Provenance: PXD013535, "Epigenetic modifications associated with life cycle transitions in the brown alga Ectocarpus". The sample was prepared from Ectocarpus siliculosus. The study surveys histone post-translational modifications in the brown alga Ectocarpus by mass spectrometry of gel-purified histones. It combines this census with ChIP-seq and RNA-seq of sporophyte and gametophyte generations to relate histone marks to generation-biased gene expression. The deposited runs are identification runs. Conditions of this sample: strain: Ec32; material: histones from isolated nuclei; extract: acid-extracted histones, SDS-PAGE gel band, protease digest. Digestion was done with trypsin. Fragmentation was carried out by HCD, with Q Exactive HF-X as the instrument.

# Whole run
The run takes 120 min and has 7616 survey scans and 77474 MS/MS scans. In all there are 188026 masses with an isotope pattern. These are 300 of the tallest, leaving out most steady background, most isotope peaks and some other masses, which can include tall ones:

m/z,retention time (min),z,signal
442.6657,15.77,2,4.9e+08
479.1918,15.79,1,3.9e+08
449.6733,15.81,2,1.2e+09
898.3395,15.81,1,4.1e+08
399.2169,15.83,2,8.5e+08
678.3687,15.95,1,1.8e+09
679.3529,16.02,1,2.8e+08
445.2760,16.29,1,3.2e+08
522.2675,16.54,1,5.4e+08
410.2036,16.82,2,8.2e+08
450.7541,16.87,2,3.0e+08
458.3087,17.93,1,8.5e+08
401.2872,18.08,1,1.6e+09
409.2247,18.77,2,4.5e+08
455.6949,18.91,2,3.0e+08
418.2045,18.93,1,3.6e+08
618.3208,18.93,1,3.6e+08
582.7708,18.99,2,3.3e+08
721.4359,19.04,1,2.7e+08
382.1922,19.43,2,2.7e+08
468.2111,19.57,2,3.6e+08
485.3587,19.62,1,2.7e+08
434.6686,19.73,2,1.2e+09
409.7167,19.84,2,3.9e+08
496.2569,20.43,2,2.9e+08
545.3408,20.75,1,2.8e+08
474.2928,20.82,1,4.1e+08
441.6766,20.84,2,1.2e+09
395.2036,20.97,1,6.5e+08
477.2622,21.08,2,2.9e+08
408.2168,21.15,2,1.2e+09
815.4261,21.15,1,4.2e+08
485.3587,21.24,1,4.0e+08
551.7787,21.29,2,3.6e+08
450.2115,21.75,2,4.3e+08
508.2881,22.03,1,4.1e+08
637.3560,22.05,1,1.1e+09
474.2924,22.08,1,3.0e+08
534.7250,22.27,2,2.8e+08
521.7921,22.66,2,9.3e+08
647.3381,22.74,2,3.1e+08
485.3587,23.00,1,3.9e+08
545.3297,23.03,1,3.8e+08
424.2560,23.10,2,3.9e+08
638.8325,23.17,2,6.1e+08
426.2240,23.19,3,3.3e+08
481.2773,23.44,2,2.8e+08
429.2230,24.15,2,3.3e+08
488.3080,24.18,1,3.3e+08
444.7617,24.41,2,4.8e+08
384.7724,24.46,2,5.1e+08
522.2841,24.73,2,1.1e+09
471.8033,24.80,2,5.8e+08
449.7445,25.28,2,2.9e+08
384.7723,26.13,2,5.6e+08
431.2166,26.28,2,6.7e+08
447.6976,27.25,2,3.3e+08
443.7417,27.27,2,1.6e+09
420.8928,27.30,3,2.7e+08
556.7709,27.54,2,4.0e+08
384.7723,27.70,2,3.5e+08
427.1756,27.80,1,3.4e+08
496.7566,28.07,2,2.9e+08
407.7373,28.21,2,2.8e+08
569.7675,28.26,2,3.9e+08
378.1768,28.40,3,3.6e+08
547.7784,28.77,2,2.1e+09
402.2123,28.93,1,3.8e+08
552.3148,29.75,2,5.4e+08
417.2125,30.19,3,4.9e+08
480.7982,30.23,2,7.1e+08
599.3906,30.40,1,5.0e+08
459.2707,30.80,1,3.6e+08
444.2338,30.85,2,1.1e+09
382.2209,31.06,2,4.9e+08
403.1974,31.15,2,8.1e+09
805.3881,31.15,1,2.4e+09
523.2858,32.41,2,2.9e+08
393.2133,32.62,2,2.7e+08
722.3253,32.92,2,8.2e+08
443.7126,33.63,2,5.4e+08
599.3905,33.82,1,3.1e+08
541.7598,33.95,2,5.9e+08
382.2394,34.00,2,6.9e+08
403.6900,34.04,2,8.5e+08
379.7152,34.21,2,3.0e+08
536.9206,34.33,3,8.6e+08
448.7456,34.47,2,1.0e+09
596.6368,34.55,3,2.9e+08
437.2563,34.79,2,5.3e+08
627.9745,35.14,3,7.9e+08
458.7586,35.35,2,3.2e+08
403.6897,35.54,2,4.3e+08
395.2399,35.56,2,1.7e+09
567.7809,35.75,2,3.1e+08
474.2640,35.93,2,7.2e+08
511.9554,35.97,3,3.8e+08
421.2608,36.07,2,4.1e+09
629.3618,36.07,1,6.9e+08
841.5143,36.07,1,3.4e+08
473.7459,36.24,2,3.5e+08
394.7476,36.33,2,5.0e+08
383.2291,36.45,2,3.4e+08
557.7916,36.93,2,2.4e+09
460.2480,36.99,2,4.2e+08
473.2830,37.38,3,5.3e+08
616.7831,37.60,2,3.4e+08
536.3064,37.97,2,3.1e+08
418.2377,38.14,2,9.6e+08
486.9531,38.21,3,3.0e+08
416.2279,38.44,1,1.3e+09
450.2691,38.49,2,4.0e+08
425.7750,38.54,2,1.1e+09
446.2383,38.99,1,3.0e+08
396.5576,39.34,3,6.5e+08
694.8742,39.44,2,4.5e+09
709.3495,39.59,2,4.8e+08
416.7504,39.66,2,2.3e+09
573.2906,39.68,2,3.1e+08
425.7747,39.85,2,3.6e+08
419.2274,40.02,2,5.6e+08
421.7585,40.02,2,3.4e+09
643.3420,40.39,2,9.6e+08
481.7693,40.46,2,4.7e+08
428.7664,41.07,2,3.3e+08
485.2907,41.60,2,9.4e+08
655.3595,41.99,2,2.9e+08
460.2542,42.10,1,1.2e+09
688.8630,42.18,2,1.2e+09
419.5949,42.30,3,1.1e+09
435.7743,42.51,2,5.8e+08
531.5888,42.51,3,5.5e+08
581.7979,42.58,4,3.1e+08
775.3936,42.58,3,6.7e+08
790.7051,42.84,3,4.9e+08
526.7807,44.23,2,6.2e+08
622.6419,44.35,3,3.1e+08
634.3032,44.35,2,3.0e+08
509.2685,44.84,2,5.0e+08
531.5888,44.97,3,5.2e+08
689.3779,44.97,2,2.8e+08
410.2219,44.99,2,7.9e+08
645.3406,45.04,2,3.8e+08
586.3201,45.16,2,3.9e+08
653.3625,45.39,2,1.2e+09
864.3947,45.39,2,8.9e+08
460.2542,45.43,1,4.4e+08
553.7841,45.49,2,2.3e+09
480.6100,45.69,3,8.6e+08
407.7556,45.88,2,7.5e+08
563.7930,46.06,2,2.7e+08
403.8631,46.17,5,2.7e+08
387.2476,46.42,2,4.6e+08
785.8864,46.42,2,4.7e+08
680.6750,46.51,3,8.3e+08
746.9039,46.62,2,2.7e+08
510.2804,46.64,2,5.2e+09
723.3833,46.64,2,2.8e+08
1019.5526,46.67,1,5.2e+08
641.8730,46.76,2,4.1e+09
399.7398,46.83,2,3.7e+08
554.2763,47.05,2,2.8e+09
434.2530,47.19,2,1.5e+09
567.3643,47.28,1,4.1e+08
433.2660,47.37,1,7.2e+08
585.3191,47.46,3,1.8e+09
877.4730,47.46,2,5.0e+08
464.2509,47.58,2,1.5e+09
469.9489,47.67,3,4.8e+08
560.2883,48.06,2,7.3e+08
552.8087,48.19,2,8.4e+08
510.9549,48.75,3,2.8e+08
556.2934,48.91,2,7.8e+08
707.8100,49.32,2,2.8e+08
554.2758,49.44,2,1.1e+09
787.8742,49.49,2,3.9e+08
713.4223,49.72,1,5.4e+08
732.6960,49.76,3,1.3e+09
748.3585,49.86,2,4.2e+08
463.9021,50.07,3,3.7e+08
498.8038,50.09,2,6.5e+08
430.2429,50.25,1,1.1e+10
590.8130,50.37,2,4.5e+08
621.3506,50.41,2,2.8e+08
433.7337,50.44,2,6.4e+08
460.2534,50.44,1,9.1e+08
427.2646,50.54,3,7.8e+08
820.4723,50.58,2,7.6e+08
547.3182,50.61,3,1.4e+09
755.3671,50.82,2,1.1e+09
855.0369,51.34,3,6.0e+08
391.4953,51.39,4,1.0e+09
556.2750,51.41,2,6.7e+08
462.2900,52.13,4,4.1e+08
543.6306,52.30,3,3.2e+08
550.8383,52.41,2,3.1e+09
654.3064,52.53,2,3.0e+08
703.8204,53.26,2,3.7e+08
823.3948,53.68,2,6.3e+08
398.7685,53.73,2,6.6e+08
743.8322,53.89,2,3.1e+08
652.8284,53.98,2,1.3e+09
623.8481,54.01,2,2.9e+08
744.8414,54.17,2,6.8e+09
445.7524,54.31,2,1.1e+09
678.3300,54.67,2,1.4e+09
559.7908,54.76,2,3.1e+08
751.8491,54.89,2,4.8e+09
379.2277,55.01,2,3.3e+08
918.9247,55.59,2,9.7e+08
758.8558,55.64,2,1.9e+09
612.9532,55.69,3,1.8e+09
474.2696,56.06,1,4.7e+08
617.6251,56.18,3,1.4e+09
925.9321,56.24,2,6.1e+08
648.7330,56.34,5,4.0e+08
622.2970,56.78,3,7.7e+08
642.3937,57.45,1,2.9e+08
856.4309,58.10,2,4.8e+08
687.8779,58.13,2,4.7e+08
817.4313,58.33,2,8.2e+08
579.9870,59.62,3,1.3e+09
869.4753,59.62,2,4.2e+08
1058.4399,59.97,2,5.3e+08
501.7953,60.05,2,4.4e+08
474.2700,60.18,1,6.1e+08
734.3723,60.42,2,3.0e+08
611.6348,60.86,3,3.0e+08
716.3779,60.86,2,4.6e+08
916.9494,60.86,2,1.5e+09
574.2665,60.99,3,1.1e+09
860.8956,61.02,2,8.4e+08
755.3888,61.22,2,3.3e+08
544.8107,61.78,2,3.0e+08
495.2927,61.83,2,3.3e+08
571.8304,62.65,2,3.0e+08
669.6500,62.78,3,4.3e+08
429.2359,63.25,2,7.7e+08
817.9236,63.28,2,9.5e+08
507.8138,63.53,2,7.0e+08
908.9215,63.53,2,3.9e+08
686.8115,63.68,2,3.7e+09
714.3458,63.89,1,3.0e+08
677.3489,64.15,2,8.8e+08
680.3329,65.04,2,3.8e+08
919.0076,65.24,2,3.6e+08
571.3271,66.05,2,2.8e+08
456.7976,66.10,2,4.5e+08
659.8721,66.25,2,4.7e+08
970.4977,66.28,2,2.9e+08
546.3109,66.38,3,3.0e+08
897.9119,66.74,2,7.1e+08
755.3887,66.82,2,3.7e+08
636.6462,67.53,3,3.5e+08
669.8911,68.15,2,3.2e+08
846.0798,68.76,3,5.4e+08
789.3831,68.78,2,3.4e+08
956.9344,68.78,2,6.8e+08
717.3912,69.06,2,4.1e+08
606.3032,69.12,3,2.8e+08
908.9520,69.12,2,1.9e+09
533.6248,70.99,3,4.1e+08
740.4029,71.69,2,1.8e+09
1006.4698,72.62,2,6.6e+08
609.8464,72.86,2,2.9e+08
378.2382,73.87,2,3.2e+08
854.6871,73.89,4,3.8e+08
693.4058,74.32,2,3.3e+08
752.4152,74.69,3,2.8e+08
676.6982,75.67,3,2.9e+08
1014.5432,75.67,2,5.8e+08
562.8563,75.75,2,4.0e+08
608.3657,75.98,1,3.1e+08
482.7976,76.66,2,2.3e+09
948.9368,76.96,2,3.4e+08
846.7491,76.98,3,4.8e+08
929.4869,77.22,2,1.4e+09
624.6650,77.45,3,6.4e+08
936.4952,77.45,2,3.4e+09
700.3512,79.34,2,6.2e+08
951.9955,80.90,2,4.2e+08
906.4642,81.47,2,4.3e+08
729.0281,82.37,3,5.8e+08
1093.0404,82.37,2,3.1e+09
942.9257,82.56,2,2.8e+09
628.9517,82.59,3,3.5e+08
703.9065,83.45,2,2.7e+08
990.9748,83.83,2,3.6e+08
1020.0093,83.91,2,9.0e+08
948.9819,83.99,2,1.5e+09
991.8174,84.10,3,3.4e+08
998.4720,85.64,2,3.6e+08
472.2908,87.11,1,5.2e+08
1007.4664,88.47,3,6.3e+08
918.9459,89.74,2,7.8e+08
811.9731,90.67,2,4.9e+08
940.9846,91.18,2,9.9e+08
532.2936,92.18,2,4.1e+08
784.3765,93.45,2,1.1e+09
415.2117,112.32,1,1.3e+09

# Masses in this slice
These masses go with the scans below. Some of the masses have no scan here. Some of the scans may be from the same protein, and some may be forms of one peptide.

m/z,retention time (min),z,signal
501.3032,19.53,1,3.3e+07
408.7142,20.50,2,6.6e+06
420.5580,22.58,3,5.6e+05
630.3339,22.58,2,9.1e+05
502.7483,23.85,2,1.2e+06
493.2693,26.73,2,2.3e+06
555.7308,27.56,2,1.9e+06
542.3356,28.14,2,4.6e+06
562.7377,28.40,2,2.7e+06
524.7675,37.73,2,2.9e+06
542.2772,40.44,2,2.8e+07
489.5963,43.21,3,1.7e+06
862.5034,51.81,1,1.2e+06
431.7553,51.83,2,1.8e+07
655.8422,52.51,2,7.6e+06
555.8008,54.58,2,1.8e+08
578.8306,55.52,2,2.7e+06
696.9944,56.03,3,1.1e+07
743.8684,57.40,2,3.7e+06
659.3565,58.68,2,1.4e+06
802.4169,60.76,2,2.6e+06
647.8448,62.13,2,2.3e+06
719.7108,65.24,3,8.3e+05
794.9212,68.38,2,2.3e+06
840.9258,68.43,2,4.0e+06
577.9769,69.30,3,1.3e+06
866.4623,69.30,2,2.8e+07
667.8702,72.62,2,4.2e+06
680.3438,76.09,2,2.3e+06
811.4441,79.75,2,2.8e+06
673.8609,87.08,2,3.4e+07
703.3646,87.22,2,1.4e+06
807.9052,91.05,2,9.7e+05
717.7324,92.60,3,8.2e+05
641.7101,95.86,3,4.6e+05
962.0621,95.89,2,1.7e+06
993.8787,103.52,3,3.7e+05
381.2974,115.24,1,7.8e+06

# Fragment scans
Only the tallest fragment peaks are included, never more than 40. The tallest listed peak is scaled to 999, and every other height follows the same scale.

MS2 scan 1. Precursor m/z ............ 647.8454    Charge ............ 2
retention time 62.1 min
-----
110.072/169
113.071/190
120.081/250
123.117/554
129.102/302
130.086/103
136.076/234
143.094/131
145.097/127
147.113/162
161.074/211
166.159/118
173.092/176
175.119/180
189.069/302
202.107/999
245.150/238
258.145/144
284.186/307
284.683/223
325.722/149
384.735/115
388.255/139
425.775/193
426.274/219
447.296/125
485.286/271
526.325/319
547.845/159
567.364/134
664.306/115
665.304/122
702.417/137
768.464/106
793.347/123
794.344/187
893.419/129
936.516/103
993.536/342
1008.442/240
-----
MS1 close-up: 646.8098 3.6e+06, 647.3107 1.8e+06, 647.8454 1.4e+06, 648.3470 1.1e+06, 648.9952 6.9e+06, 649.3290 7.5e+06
Best match: GMIGSFSQVIQK (99%)
Fragment ions:
147.113 → y1
388.255 → y3
702.417 → y6
936.516 → y8
993.536 → y9
189.069 → b2
129.102 → y1-H2O
130.086 → y1-NH3
258.145 → y2-NH3
161.074 → a2
120.081 → immonium F

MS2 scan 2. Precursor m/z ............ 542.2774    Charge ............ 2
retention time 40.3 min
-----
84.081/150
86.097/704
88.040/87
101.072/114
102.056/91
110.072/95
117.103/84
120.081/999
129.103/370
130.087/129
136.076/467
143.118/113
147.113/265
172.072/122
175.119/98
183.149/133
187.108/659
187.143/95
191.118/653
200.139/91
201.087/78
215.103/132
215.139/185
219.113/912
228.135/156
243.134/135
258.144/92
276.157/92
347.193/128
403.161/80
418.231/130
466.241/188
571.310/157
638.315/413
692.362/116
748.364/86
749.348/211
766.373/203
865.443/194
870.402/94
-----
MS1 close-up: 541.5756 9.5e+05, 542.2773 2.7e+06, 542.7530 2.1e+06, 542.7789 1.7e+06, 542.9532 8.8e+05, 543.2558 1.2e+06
Best match: FAVQGYAAEK (99%)
Fragment ions:
147.113 → y1
276.157 → y2
347.193 → y3
418.231 → y4
638.315 → y6
766.373 → y7
865.443 → y8
219.113 → b2
129.103 → y1-H2O
130.087 → y1-NH3
258.144 → y2-H2O
748.364 → y7-H2O
749.348 → y7-NH3
191.118 → a2
200.139 → int. VQ-CO
201.087 → int. AE
228.135 → int. VQ
84.081 → immonium K-NH3
101.072 → immonium Q
102.056 → immonium E
120.081 → immonium F
136.076 → immonium Y

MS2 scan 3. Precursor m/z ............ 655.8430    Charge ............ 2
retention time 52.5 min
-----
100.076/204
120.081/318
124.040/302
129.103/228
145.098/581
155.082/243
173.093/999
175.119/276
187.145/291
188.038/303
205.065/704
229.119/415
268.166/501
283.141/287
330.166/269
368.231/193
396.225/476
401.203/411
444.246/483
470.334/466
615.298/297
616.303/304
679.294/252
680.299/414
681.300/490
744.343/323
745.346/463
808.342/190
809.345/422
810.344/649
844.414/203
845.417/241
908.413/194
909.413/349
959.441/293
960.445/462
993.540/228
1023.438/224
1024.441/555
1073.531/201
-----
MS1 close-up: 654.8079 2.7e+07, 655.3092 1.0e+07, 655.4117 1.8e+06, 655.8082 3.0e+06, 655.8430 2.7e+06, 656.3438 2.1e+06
Best match: GM[Oxidation]IGSFSQVIQK (60%); alternatively another sequence or form (40%)
Fragment ions:
993.540 → y9
205.065 → b2
129.103 → y1-H2O
120.081 → immonium F

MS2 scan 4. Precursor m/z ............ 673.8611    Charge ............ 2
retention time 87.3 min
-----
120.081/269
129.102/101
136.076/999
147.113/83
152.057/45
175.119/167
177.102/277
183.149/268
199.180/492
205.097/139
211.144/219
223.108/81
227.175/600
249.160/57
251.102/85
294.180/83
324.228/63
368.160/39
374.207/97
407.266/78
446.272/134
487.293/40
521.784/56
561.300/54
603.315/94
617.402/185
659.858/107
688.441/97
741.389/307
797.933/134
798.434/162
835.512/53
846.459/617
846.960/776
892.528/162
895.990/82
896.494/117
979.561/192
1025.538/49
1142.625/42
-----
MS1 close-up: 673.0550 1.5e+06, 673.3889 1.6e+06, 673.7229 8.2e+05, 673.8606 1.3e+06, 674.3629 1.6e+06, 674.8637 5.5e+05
Best match: GFYSGFAPILFK (99%)
Fragment ions:
147.113 → y1
294.180 → y2
407.266 → y3
617.402 → y5
688.441 → y6
835.512 → y7
892.528 → y8
979.561 → y9
1142.625 → y10
205.097 → b2
368.160 → b3
129.102 → y1-H2O
177.102 → a2
324.228 → int. PIL
120.081 → immonium F
136.076 → immonium Y

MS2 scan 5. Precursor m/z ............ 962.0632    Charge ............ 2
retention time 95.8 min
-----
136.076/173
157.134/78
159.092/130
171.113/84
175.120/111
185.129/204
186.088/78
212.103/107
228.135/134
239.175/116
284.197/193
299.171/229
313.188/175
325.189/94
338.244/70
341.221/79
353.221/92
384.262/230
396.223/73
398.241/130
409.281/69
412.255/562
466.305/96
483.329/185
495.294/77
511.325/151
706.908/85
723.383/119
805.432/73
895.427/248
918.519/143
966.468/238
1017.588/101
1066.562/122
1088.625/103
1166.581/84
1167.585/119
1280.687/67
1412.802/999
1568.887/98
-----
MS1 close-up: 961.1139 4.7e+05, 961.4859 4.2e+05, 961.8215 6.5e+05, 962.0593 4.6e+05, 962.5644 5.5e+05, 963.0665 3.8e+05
Best match: ALVAGVPNLAVLETLDTVK (99%)
Fragment ions:
805.432 → y7
918.519 → y8
1017.588 → y9
1088.625 → y10
1412.802 → y13
706.908 → y13++
1568.887 → y15
185.129 → b2
284.197 → b3
412.255 → b5
511.325 → b6
157.134 → a2
384.262 → a5
483.329 → a6
171.113 → int. VA
212.103 → int. PN
228.135 → int. NL
299.171 → int. NLA
325.189 → int. PNL
341.221 → int. LVAG
396.223 → int. PNLA
398.241 → int. NLAV
495.294 → int. PNLAV

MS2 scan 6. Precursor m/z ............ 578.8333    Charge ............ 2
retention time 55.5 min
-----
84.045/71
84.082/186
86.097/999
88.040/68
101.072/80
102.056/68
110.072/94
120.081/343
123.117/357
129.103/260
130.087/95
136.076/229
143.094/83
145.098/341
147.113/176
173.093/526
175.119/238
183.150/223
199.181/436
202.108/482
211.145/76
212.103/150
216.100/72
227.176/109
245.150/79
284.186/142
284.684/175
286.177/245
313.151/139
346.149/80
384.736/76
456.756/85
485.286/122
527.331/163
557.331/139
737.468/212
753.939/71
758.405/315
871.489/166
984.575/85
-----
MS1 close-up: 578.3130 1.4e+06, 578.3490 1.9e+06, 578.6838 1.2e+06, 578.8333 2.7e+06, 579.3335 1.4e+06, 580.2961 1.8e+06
Best match: TALISNPLAEK (99%)
Fragment ions:
147.113 → y1
557.331 → y5
758.405 → y7
871.489 → y8
984.575 → y9
173.093 → b2
286.177 → b3
129.103 → y1-H2O
130.087 → y1-NH3
145.098 → a2
84.045 → immonium E-H2O
84.082 → immonium K-NH3
86.097 → immonium L/I
102.056 → immonium E

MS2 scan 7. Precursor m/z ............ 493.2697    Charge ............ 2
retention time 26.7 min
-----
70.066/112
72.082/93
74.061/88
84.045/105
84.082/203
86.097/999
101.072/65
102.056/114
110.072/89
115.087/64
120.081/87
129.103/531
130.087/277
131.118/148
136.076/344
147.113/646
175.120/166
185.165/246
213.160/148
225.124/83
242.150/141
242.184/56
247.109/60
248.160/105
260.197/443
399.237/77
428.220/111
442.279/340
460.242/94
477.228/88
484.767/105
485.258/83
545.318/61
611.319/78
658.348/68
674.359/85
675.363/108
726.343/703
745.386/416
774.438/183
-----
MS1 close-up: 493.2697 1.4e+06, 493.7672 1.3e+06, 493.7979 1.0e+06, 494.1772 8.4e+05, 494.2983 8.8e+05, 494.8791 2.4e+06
Best match: RLEPDDIK (70%); alternatively another sequence or form (30%)
Fragment ions:
147.113 → y1
260.197 → y2
399.237 → b3
611.319 → b5
726.343 → b6
129.103 → y1-H2O
130.087 → y1-NH3
70.066 → immonium P
84.045 → immonium E-H2O
84.082 → immonium K-NH3
86.097 → immonium L/I
102.056 → immonium E

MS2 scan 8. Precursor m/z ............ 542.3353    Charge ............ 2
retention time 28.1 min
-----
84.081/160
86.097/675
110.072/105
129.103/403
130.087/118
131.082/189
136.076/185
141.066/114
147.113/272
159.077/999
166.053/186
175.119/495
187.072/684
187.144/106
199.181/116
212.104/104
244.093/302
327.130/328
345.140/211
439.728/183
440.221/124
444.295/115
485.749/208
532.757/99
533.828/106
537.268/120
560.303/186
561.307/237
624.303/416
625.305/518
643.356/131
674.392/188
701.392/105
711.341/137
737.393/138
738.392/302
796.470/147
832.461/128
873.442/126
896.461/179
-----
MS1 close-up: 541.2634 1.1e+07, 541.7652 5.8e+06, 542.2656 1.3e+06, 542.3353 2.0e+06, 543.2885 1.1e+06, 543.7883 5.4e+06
Best match: ILRQEGVIR (95%)
Fragment ions:
175.119 → y1
444.295 → y4
701.392 → y6
796.470 → b7
199.181 → a2
533.828 → precursor-NH3++
86.097 → immonium L/I
Probable co-eluting peptide: DAGTISGM[Oxidation]SVK/2 at m/z 541.26, with y1 147.113, b2 187.072, b3 244.093, b4 345.140, y5 537.268, y6 624.303

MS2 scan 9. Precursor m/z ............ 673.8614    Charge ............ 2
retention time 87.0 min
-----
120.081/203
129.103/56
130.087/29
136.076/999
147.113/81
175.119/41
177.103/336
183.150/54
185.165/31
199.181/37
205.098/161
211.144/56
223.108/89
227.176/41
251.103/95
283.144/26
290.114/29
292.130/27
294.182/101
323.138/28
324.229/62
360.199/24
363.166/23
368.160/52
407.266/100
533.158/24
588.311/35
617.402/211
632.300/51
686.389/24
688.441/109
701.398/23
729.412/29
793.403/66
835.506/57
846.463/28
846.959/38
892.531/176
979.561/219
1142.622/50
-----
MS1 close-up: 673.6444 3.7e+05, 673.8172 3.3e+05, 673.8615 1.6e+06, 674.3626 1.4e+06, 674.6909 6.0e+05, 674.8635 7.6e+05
The same precursor as scan 4 and at about the same time. The peaks in common include scan 4's y2, y3, y5, y6, y7, y8, y9 and y10.
Best match: GFYSGFAPILFK (99%)
Fragment ions:
147.113 → y1
294.182 → y2
407.266 → y3
617.402 → y5
688.441 → y6
835.506 → y7
892.531 → y8
979.561 → y9
1142.622 → y10
205.098 → b2
368.160 → b3
129.103 → y1-H2O
130.087 → y1-NH3
177.103 → a2
183.150 → int. PI-CO
199.181 → int. IL-CO
211.144 → int. PI
223.108 → int. YS-CO
227.176 → int. IL
251.103 → int. YS
292.130 → int. SGF
324.229 → int. PIL
363.166 → int. SGFA
120.081 → immonium F
136.076 → immonium Y

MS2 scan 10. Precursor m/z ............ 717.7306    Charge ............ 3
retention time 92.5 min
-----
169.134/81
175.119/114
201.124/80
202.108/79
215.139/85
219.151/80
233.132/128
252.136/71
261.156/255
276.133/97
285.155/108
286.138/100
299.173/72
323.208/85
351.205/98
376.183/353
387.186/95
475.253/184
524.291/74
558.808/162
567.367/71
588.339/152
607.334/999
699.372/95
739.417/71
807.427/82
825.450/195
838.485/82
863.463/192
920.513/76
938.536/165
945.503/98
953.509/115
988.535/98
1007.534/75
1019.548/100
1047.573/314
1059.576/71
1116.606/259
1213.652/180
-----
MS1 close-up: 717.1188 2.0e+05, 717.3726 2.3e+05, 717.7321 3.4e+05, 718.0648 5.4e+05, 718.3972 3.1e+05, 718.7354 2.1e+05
Best match: no reliable match

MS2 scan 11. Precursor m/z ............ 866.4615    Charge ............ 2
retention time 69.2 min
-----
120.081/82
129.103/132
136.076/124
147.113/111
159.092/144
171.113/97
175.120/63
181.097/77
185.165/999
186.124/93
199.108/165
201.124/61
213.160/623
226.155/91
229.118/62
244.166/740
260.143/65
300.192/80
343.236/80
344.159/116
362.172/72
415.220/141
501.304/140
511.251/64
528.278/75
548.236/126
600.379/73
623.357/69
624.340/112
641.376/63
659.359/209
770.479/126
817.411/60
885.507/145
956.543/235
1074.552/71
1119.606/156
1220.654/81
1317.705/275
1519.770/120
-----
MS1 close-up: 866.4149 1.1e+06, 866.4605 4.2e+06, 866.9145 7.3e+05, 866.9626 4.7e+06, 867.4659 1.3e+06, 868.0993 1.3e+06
Best match: LVSDPTYADGLVSAVPK (99%)
Fragment ions:
147.113 → y1
244.166 → y2
343.236 → y3
501.304 → y5
770.479 → y8
885.507 → y9
956.543 → y10
1119.606 → y11
1220.654 → y12
1317.705 → y13
659.359 → y13++
1519.770 → y15
213.160 → b2
300.192 → b3
415.220 → b4
129.103 → y1-H2O
226.155 → y2-H2O
185.165 → a2
171.113 → int. GL
181.097 → int. PT-H2O
199.108 → int. PT
344.159 → int. PTY-H2O
362.172 → int. PTY
548.236 → int. PTYAD
136.076 → immonium Y

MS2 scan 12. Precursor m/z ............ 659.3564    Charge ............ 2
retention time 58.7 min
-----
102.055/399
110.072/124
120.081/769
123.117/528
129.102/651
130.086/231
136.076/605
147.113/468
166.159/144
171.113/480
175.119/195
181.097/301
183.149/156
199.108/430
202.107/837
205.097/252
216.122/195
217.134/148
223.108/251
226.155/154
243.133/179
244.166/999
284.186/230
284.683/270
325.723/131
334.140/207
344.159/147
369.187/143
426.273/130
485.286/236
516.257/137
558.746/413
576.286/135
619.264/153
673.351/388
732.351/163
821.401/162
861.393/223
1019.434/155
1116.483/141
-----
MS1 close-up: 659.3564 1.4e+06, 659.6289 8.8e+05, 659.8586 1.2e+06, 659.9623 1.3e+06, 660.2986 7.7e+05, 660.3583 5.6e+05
Best match: PTYADGLVSAVPK (70%); alternatively another sequence or form (30%)
Fragment ions:
147.113 → y1
244.166 → y2
199.108 → b2
129.102 → y1-H2O
130.086 → y1-NH3
226.155 → y2-H2O
181.097 → b2-H2O
344.159 → b3-H2O
171.113 → a2
136.076 → immonium Y

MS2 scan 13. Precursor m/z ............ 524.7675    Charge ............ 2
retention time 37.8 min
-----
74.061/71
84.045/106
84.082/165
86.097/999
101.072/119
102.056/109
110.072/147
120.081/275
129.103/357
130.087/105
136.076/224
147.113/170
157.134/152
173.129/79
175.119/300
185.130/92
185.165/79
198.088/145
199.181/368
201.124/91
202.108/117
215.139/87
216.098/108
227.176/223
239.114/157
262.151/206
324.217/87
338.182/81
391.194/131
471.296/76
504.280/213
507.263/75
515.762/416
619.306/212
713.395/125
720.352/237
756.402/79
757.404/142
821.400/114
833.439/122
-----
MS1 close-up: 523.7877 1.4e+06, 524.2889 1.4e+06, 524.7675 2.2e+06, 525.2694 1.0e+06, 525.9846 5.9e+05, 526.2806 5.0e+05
Best match: QSLTDIESR (99%)
Fragment ions:
175.119 → y1
262.151 → y2
391.194 → y3
504.280 → y4
619.306 → y5
720.352 → y6
833.439 → y7
216.098 → b2
198.088 → b2-H2O
101.072 → a1
515.762 → precursor-H2O++
173.129 → int. SL-CO
201.124 → int. SL
215.139 → int. LT
74.061 → immonium T
84.045 → immonium E-H2O
86.097 → immonium L/I
102.056 → immonium E

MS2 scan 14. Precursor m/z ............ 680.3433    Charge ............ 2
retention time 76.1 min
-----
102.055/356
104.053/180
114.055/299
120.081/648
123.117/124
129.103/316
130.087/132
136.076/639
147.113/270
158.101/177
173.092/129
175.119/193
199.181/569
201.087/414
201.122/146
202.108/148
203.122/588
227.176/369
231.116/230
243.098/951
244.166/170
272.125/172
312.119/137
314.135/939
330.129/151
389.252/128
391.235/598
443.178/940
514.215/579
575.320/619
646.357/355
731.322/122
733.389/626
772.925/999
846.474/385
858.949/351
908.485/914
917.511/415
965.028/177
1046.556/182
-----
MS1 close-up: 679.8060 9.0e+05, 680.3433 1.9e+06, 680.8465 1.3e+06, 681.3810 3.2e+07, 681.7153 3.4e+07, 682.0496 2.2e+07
Best match: [Acetyl]-AEAEALSAPSPFK (99%)
Fragment ions:
147.113 → y1
391.235 → y3
575.320 → y5
646.357 → y6
733.389 → y7
846.474 → y8
917.511 → y9
1046.556 → y10
114.055 → b1
243.098 → b2
314.135 → b3
443.178 → b4
514.215 → b5
129.103 → y1-H2O
130.087 → y1-NH3
173.092 → int. EA-CO
201.087 → int. EA
201.122 → int. LS
272.125 → int. AEA
312.119 → int. EAE-H2O
330.129 → int. EAE
102.055 → immonium E
120.081 → immonium F

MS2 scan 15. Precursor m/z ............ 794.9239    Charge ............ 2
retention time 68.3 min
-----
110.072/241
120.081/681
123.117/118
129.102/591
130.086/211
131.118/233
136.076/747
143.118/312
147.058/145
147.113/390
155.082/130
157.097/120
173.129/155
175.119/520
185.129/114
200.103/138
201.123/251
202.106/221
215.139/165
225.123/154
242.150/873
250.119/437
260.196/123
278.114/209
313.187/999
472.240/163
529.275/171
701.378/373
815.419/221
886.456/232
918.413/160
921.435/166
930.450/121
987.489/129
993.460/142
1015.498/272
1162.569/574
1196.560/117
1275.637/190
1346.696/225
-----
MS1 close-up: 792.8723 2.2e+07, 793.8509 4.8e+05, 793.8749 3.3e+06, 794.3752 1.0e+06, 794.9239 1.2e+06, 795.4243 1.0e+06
Best match: LQAIFEANPVMQAR at M+1 (99%)
Fragment ions:
175.119 → y1
701.378 → y6
815.419 → y7
886.456 → y8
1015.498 → y9
1162.569 → y10
1346.696 → y12
242.150 → b2
313.187 → b3
225.123 → b2-NH3
185.129 → int. AI
200.103 → int. QA
120.081 → immonium F

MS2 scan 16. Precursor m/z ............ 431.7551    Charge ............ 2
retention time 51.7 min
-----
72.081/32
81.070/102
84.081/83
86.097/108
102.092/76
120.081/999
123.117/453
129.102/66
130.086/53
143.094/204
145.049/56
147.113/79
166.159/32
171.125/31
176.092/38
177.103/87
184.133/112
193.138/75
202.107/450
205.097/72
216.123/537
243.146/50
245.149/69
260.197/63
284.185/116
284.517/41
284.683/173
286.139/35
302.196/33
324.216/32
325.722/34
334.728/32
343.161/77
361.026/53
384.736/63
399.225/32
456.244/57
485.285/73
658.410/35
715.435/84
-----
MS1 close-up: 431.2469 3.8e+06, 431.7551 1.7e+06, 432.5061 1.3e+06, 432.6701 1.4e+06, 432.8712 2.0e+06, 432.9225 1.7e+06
Best match: FGGVEIIK (98%)
Fragment ions:
147.113 → y1
260.197 → y2
658.410 → y6
715.435 → y7
205.097 → b2
129.102 → y1-H2O
130.086 → y1-NH3
177.103 → a2
286.139 → int. GVE
343.161 → int. GGVE
399.225 → int. GVEI
72.081 → immonium V
84.081 → immonium K-NH3
86.097 → immonium L/I
120.081 → immonium F

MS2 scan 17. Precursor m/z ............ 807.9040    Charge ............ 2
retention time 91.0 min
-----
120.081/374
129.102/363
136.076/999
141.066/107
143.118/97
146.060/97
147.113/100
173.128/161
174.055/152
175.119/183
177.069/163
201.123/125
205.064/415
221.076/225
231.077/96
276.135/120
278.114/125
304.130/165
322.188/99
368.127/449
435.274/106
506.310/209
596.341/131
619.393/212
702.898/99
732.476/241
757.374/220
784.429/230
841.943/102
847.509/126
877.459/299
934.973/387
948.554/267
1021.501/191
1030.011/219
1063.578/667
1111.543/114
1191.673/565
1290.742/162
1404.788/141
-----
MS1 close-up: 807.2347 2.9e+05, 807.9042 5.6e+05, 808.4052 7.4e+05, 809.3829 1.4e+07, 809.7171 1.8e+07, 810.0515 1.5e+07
Best match: GEGIGFLPSPPASAISD (40%); alternatively GGYNPAGRGAGGGRGPGR at M+1 (20%); alternatively another sequence or form (40%)
More than one sequence is compatible with the scan.
Fragment ions (first sequence):
221.076 → y2
757.374 → y8
120.081 → immonium F

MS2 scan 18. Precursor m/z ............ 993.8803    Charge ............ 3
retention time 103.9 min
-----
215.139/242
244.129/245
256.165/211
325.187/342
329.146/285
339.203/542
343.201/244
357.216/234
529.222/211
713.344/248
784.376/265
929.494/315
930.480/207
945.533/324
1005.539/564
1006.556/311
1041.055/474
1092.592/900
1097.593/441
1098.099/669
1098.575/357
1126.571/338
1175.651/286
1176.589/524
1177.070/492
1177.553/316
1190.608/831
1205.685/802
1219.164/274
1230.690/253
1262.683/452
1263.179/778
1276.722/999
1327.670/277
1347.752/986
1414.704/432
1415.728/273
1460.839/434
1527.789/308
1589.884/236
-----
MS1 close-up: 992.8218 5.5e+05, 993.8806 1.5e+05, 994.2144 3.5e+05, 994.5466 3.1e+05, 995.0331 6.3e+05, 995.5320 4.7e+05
Best match: VGVSLSSGVIAGVAAAIISHPADSLLSM[Oxidation]VNK (90%)
Fragment ions:
1190.608 → y11
1327.670 → y12
1414.704 → y13
1527.789 → y14
1005.539 → y20++
1041.055 → y21++
1097.593 → y22++
1175.651 → y24++
1219.164 → y25++
1262.683 → y26++
256.165 → b3
343.201 → b4
244.129 → y2-NH3
325.187 → b4-H2O
357.216 → int. GVSL
1098.099 → y22++ isotope
1263.179 → y26++ isotope

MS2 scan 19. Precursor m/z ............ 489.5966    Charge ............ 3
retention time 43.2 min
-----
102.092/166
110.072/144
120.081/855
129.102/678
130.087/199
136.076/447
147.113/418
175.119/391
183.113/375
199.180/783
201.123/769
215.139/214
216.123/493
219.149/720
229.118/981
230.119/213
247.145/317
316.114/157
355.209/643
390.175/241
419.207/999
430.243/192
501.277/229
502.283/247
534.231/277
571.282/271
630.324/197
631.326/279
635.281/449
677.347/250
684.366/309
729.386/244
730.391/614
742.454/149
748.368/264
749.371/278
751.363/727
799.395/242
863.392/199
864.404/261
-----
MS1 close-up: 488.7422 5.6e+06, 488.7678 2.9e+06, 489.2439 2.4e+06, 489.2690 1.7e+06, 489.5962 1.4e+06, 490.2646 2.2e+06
Best match: LDEALKETSAYVK (90%)
Fragment ions:
147.113 → y1
677.347 → y12++
229.118 → b2
129.102 → y1-H2O
130.087 → y1-NH3
201.123 → a2
136.076 → immonium Y
Probable co-eluting peptide: FVVEAPSAR/2 at m/z 488.27, with y1 175.119, b2 247.145, y4 430.243, y5 501.277, y6 630.324, y7 729.386

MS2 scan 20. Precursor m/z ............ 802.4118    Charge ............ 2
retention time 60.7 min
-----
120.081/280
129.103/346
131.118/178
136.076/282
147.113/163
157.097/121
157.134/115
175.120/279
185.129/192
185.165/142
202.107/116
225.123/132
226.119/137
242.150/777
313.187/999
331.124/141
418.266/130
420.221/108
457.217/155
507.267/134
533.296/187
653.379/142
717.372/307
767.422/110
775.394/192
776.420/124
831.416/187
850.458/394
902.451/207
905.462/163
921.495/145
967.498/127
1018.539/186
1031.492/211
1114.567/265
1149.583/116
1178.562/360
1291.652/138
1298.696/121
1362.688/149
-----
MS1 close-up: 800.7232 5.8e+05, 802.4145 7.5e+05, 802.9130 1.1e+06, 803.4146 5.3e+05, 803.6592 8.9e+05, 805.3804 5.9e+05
Best match: LQAIFEANPVM[Oxidation]QAR (85%); alternatively another sequence or form (15%)
Fragment ions:
175.120 → y1
717.372 → y6
831.416 → y7
902.451 → y8
1031.492 → y9
1178.562 → y10
1291.652 → y11
1362.688 → y12
242.150 → b2
313.187 → b3
1114.567 → y10-CH4SO
225.123 → b2-NH3
967.498 → b9-NH3
157.134 → int. AI-CO
185.129 → int. AI
120.081 → immonium F

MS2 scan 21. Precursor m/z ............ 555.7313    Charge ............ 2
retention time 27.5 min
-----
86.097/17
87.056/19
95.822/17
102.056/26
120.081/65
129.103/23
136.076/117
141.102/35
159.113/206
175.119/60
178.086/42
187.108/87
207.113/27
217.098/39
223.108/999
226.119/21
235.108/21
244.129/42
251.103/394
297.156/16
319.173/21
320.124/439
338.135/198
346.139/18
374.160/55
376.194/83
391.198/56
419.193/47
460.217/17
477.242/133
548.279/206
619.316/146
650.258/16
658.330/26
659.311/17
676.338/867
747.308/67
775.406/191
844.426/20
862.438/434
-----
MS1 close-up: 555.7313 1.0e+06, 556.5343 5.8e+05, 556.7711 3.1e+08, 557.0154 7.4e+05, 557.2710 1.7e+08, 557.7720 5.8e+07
Best match: FSEPGEC[Carbamidomethyl]ER (90%)
Fragment ions:
175.119 → y1
650.258 → y5
747.308 → y6
374.160 → y6++
235.108 → b2
217.098 → b2-H2O
346.139 → b3-H2O
207.113 → a2
102.056 → immonium E
120.081 → immonium F

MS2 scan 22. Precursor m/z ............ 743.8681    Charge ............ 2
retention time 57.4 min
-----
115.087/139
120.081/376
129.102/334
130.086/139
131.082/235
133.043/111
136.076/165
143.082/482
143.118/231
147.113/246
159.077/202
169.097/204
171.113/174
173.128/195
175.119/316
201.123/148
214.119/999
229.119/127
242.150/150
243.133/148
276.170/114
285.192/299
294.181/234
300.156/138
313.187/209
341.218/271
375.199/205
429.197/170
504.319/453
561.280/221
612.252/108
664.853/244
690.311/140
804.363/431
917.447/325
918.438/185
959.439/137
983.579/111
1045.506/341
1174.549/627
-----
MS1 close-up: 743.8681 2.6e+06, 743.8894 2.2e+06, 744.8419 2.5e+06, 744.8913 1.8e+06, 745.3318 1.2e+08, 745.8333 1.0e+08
Best match: AAAVEQLNEWAER (99%)
Fragment ions:
175.119 → y1
375.199 → y3
561.280 → y4
804.363 → y6
917.447 → y7
1045.506 → y8
1174.549 → y9
143.082 → b2
214.119 → b3
313.187 → b4
115.087 → a2
285.192 → a4
143.118 → int. AV-CO
171.113 → int. AV
201.123 → int. VE-CO
229.119 → int. VE
242.150 → int. QL
300.156 → int. AVE

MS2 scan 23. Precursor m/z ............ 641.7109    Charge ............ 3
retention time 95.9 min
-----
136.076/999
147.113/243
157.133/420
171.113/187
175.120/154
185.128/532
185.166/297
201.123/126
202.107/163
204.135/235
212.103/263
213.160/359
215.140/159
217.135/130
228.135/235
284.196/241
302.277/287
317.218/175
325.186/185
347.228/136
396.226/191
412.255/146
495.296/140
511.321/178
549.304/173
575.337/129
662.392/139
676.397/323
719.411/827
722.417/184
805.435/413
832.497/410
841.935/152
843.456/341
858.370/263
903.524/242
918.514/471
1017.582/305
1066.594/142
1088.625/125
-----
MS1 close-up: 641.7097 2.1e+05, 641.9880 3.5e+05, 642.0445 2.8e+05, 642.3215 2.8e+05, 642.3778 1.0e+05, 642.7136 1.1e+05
The same neutral mass as scan 5, in a different charge state and at about the same time. The peaks in common include that scan's b2, b3, b5, b6, y7, y8, y9 and y10.
Best match: ALVAGVPNLAVLETLDTVK (99%)
Fragment ions:
147.113 → y1
347.228 → y3
575.337 → y5
676.397 → y6
805.435 → y7
918.514 → y8
1017.582 → y9
1088.625 → y10
185.128 → b2
284.196 → b3
412.255 → b5
511.321 → b6
722.417 → b8
157.133 → a2
228.135 → int. VAG
325.186 → int. PNL
396.226 → int. PNLA
Probable co-eluting peptide: DSANAGEAAAYAIGLTMLGK/3 at m/z 641.99, with y2 204.135, y3 317.218, y5 549.304, y6 662.392, y7 719.411, y8 832.497, y10 1066.594

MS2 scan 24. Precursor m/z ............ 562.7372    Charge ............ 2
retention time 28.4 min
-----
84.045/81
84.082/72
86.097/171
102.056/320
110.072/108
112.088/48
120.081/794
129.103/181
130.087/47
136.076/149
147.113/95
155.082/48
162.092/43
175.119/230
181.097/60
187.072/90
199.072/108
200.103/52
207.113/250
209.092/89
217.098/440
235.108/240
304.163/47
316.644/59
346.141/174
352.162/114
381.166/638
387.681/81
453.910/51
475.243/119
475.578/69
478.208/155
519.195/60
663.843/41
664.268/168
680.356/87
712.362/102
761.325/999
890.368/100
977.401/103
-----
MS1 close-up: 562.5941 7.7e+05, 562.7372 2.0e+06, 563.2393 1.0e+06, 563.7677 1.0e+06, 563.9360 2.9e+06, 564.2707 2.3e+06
Relative to scan 21, the neutral mass is about 14.01 Da heavier. The peaks in common include scan 21's b2 and y1. Shifted by that mass, divided by the ion's charge: that scan's y5 to 664.268, y6 to 761.325, y6++ to 381.166.
Best match: FSEPGEC[Propionamide]ER (90%)
Fragment ions:
175.119 → y1
304.163 → y2
478.208 → y3
664.268 → y5
761.325 → y6
381.166 → y6++
890.368 → y7
977.401 → y8
235.108 → b2
217.098 → b2-H2O
346.141 → b3-H2O
207.113 → a2
155.082 → int. PG
187.072 → int. GE
84.045 → immonium E-H2O
102.056 → immonium E
112.088 → immonium R-NH3
120.081 → immonium F

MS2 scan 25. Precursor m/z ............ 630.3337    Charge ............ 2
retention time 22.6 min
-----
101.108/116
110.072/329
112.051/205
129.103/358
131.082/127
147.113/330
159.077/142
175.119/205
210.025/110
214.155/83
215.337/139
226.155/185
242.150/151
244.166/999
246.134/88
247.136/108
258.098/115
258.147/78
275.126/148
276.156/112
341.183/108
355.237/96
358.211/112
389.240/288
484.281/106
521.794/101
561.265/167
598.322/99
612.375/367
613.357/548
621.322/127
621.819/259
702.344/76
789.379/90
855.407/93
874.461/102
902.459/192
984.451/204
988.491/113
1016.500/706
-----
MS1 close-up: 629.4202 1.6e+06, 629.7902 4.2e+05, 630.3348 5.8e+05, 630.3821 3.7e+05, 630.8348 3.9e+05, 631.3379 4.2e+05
Best match: VRESTESLNPK (99%)
Fragment ions:
147.113 → y1
244.166 → y2
358.211 → y3
702.344 → b6
789.379 → b7
902.459 → b8
1016.500 → b9
129.103 → y1-H2O
226.155 → y2-H2O
341.183 → y3-NH3
874.461 → a8
621.819 → precursor-NH3++
101.108 → immonium K

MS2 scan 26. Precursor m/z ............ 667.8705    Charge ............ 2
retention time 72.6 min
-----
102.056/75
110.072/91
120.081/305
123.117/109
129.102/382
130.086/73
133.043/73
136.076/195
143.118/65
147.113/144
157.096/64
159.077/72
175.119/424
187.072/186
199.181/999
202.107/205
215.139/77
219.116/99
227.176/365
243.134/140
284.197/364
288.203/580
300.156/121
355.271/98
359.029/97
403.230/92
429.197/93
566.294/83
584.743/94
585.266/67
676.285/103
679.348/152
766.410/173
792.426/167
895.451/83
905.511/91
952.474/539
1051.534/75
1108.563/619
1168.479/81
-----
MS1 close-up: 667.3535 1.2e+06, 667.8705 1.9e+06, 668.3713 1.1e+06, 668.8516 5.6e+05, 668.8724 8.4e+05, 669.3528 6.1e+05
Best match: LIGVGESLYDLR (99%)
Fragment ions:
175.119 → y1
288.203 → y2
403.230 → y3
566.294 → y4
766.410 → y6
895.451 → y7
952.474 → y8
1051.534 → y9
1108.563 → y10
227.176 → b2
284.197 → b3
199.181 → a2
129.102 → int. GV-CO
157.096 → int. GV
102.056 → immonium E
136.076 → immonium Y
Probable co-eluting peptide: GELEILFEQGAK/2 at m/z 667.35, with y1 147.113, b2 187.072, b3 300.156, b4 429.197, y7 792.426, y8 905.511

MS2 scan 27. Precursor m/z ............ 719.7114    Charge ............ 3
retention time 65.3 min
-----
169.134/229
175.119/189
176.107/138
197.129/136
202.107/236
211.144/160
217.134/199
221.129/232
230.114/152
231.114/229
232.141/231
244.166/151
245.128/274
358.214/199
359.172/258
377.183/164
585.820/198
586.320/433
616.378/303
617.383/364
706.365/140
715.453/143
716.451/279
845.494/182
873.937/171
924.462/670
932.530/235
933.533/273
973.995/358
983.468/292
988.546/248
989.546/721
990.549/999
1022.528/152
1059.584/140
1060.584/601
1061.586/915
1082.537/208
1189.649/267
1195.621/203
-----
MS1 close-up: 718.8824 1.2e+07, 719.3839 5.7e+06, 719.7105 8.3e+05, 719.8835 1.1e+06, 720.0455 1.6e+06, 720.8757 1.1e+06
Best match: LPVTVEVREDGDEIAVPYR (90%)
Fragment ions:
175.119 → y1
873.937 → y15++
924.462 → y16++
973.995 → y17++
1022.528 → y18++
211.144 → b2

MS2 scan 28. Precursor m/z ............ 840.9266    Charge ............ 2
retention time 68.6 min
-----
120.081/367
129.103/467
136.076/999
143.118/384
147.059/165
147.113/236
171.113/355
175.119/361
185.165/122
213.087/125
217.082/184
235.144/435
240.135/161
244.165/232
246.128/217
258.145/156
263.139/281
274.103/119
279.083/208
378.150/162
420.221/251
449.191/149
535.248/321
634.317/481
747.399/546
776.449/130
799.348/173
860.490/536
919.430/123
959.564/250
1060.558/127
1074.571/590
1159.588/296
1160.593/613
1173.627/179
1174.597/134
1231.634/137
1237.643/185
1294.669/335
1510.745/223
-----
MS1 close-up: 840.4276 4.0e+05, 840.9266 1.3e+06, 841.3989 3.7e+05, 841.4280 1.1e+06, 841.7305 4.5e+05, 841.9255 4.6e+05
Best match: AVSEGYDVLIVDTSGR (99%)
Fragment ions:
175.119 → y1
420.221 → y4
535.248 → y5
634.317 → y6
747.399 → y7
860.490 → y8
959.564 → y9
1074.571 → y10
1237.643 → y11
1294.669 → y12
1510.745 → y14
171.113 → b2
258.145 → b3
240.135 → b3-H2O
143.118 → a2
217.082 → int. SE
274.103 → int. SEG
136.076 → immonium Y

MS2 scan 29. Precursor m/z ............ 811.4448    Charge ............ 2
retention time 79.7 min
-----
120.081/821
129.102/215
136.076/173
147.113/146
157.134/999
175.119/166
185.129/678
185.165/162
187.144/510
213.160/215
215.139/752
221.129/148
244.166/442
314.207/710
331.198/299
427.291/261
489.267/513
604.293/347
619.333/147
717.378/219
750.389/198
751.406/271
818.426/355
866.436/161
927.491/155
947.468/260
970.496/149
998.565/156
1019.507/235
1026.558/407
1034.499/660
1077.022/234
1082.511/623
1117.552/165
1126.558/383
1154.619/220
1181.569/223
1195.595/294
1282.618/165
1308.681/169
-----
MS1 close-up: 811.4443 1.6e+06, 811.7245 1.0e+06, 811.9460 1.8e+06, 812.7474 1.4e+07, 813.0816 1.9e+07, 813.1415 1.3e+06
Best match: TIVLISEDGSFLTAR (99%)
Fragment ions:
175.119 → y1
751.406 → y7
866.436 → y8
1082.511 → y10
1195.595 → y11
1308.681 → y12
215.139 → b2
314.207 → b3
427.291 → b4
187.144 → a2
120.081 → immonium F

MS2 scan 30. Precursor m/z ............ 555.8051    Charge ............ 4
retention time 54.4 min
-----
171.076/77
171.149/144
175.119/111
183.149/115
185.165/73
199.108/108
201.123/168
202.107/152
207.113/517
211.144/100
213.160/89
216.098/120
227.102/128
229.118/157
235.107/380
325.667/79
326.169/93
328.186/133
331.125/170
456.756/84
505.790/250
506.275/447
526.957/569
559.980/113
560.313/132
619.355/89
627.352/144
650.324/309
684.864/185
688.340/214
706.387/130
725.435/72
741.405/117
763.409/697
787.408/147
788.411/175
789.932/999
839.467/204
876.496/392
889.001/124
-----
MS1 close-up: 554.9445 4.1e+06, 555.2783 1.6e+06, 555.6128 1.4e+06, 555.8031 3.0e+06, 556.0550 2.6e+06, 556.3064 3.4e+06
Best match: SGADIVVPLDKDERPPSVVAR (99%)
Fragment ions:
175.119 → y1
725.435 → y7
505.790 → y9++
627.352 → y11++
684.864 → y12++
741.405 → y13++
789.932 → y14++
526.957 → y14+++
839.467 → y15++
559.980 → y15+++
889.001 → y16++
216.098 → b3
331.125 → b4
788.411 → b15-NH3++
326.169 → int. PLD
328.186 → int. DIV
560.313 → y15+++ isotope
Probable co-eluting peptide: AYLGSLPAYR/2 at m/z 555.80, with b2 235.107, y4 506.275, y5 619.355, y6 706.387, y7 763.409, y8 876.496

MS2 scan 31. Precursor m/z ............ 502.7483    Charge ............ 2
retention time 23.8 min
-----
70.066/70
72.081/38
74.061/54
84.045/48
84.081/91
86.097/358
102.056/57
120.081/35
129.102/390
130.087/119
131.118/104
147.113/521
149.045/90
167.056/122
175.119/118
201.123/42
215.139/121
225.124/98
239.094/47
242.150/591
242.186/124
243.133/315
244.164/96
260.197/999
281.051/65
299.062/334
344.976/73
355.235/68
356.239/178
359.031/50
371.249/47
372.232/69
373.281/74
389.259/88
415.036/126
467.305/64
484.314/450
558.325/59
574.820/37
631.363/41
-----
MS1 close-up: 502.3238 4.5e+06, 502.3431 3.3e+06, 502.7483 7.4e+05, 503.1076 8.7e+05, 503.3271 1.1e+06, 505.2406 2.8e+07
Best match: ESTESLNPK (60%); alternatively another sequence or form (40%)
Fragment ions:
147.113 → y1
244.164 → y2
558.325 → y5
129.102 → y1-H2O
130.087 → y1-NH3
102.056 → a1
70.066 → immonium P
74.061 → immonium T
84.045 → immonium E-H2O
84.081 → immonium K-NH3
86.097 → immonium L/I

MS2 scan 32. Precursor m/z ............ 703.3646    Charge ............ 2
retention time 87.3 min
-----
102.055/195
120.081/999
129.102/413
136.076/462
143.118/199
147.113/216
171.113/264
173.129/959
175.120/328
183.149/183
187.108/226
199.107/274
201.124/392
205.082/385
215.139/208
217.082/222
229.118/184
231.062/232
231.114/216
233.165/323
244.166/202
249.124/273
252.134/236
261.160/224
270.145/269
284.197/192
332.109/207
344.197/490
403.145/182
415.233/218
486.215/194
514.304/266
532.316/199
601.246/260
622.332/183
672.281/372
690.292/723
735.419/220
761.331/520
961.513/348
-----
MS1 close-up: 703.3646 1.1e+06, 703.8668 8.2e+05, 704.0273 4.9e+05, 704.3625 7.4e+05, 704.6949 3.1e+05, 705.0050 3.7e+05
Best match: FTIVALAPTATDDA (90%)
Fragment ions:
205.082 → y2
690.292 → y7
761.331 → y8
249.124 → b2
532.316 → b5
403.145 → y4-H2O
672.281 → y7-H2O
231.114 → b2-H2O
344.197 → b3-H2O
514.304 → b5-H2O
252.134 → int. APT-H2O
270.145 → int. APT
284.197 → int. IVA
332.109 → int. TDD
601.246 → int. PTATDD
120.081 → immonium F

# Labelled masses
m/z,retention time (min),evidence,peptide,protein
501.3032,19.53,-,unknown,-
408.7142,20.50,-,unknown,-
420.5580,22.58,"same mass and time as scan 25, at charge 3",VRESTESLNPK,Ubiquitin carboxyl-terminal hydrolase (D8LU79)
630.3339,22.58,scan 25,VRESTESLNPK,Ubiquitin carboxyl-terminal hydrolase (D8LU79)
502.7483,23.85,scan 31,ESTESLNPK (uncertain),"Ubiquitin carboxyl-terminal hydrolase (D8LU79), if the peptide is right"
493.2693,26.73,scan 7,RLEPDDIK (uncertain),"PFtsY, if the peptide is right"
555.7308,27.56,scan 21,FSEPGEC[Carbamidomethyl]ER,Uncharacterized protein (D8LQB5)
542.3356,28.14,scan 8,ILRQEGVIR,Mitochondrial carrier family (D7FKA9)
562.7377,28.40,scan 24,FSEPGEC[Propionamide]ER,Uncharacterized protein (D8LQB5)
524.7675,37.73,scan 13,QSLTDIESR,Uncharacterized protein (D7G587)
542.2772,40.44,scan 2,FAVQGYAAEK,Mitochondrial carrier family (D7FKA9)
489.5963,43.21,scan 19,LDEALKETSAYVK,PFtsY
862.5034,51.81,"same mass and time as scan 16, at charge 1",FGGVEIIK,Mitochondrial carrier family (D7FKA9)
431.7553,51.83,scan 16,FGGVEIIK,Mitochondrial carrier family (D7FKA9)
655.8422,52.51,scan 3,GM[Oxidation]IGSFSQVIQK (uncertain),"Mitochondrial carrier family (D7FKA9), if the peptide is right"
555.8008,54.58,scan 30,SGADIVVPLDKDERPPSVVAR,PFtsY
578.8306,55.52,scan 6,TALISNPLAEK,Uncharacterized protein (D7G587)
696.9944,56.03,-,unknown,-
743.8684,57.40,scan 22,AAAVEQLNEWAER,PFtsY
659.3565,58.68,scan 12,PTYADGLVSAVPK (uncertain),"Mitochondrial carrier family (D7FKA9), if the peptide is right"
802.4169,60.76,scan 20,LQAIFEANPVM[Oxidation]QAR,PFtsY
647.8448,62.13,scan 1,GMIGSFSQVIQK,Mitochondrial carrier family (D7FKA9)
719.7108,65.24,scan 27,LPVTVEVREDGDEIAVPYR,Uncharacterized protein (D7G587)
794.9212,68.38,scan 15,LQAIFEANPVMQAR at M+1,PFtsY
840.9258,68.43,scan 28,AVSEGYDVLIVDTSGR,PFtsY
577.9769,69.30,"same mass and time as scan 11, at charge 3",LVSDPTYADGLVSAVPK,Mitochondrial carrier family (D7FKA9)
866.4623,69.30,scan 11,LVSDPTYADGLVSAVPK,Mitochondrial carrier family (D7FKA9)
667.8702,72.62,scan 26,LIGVGESLYDLR,PFtsY
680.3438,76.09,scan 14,[Acetyl]-AEAEALSAPSPFK,Ubiquitin carboxyl-terminal hydrolase (D8LU79)
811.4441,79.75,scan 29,TIVLISEDGSFLTAR,Uncharacterized protein (D8LQB5)
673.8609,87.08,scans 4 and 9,GFYSGFAPILFK,Mitochondrial carrier family (D7FKA9)
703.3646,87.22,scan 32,FTIVALAPTATDDA,Ubiquitin carboxyl-terminal hydrolase (D8LU79)
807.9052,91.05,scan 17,GEGIGFLPSPPASAISD (only a guess),"Uncharacterized protein (D8LQB5), if the peptide is right"
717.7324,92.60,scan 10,unknown,-
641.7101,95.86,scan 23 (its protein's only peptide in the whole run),ALVAGVPNLAVLETLDTVK,Pyridoxal phosphate homeostasis protein (D8LNZ4) (rests on one peptide)
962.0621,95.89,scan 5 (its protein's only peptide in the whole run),ALVAGVPNLAVLETLDTVK,Pyridoxal phosphate homeostasis protein (D8LNZ4) (rests on one peptide)
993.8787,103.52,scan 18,VGVSLSSGVIAGVAAAIISHPADSLLSM[Oxidation]VNK,Mitochondrial carrier family (D7FKA9)
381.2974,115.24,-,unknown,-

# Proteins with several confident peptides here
- Scans 1, 2, 4, 8, 9, 11, 16 and 18: 7 peptides of Mitochondrial carrier family (Esi_0143_0002, D7FKA9). These scans cover residues 52-63, 88-95, 140-177, 186-195 and 213-243 of its 253 residues. Scans 3 and 12 may belong here too.
- Scans 6, 13 and 27: 3 peptides of Uncharacterized protein (Esi_0063_0057, D7G587). These scans cover residues 61-71, 249-257 and 263-281 of its 283 residues.
- Scans 14, 25 and 32: 3 peptides of Ubiquitin carboxyl-terminal hydrolase (Esi_0099_0001, D8LU79). These scans cover residues 2-14, 90-100 and 241-254 of its 254 residues. Scan 31 may belong here too.
- Scans 15, 19, 20, 22, 26, 28 and 30: 6 peptides of PFtsY, plastid signal recognition particle receptor (PFtsY, D7FVJ7). These scans cover residues 123-135, 291-324, 329-344, 428-439 and 461-474 of its 522 residues. Scan 7 may belong here too.
- Scans 21, 24 and 29: 2 peptides of Uncharacterized protein (Esi_0059_0139, D8LQB5). These scans cover residues 44-67 of its 293 residues. Scan 17 may belong here too.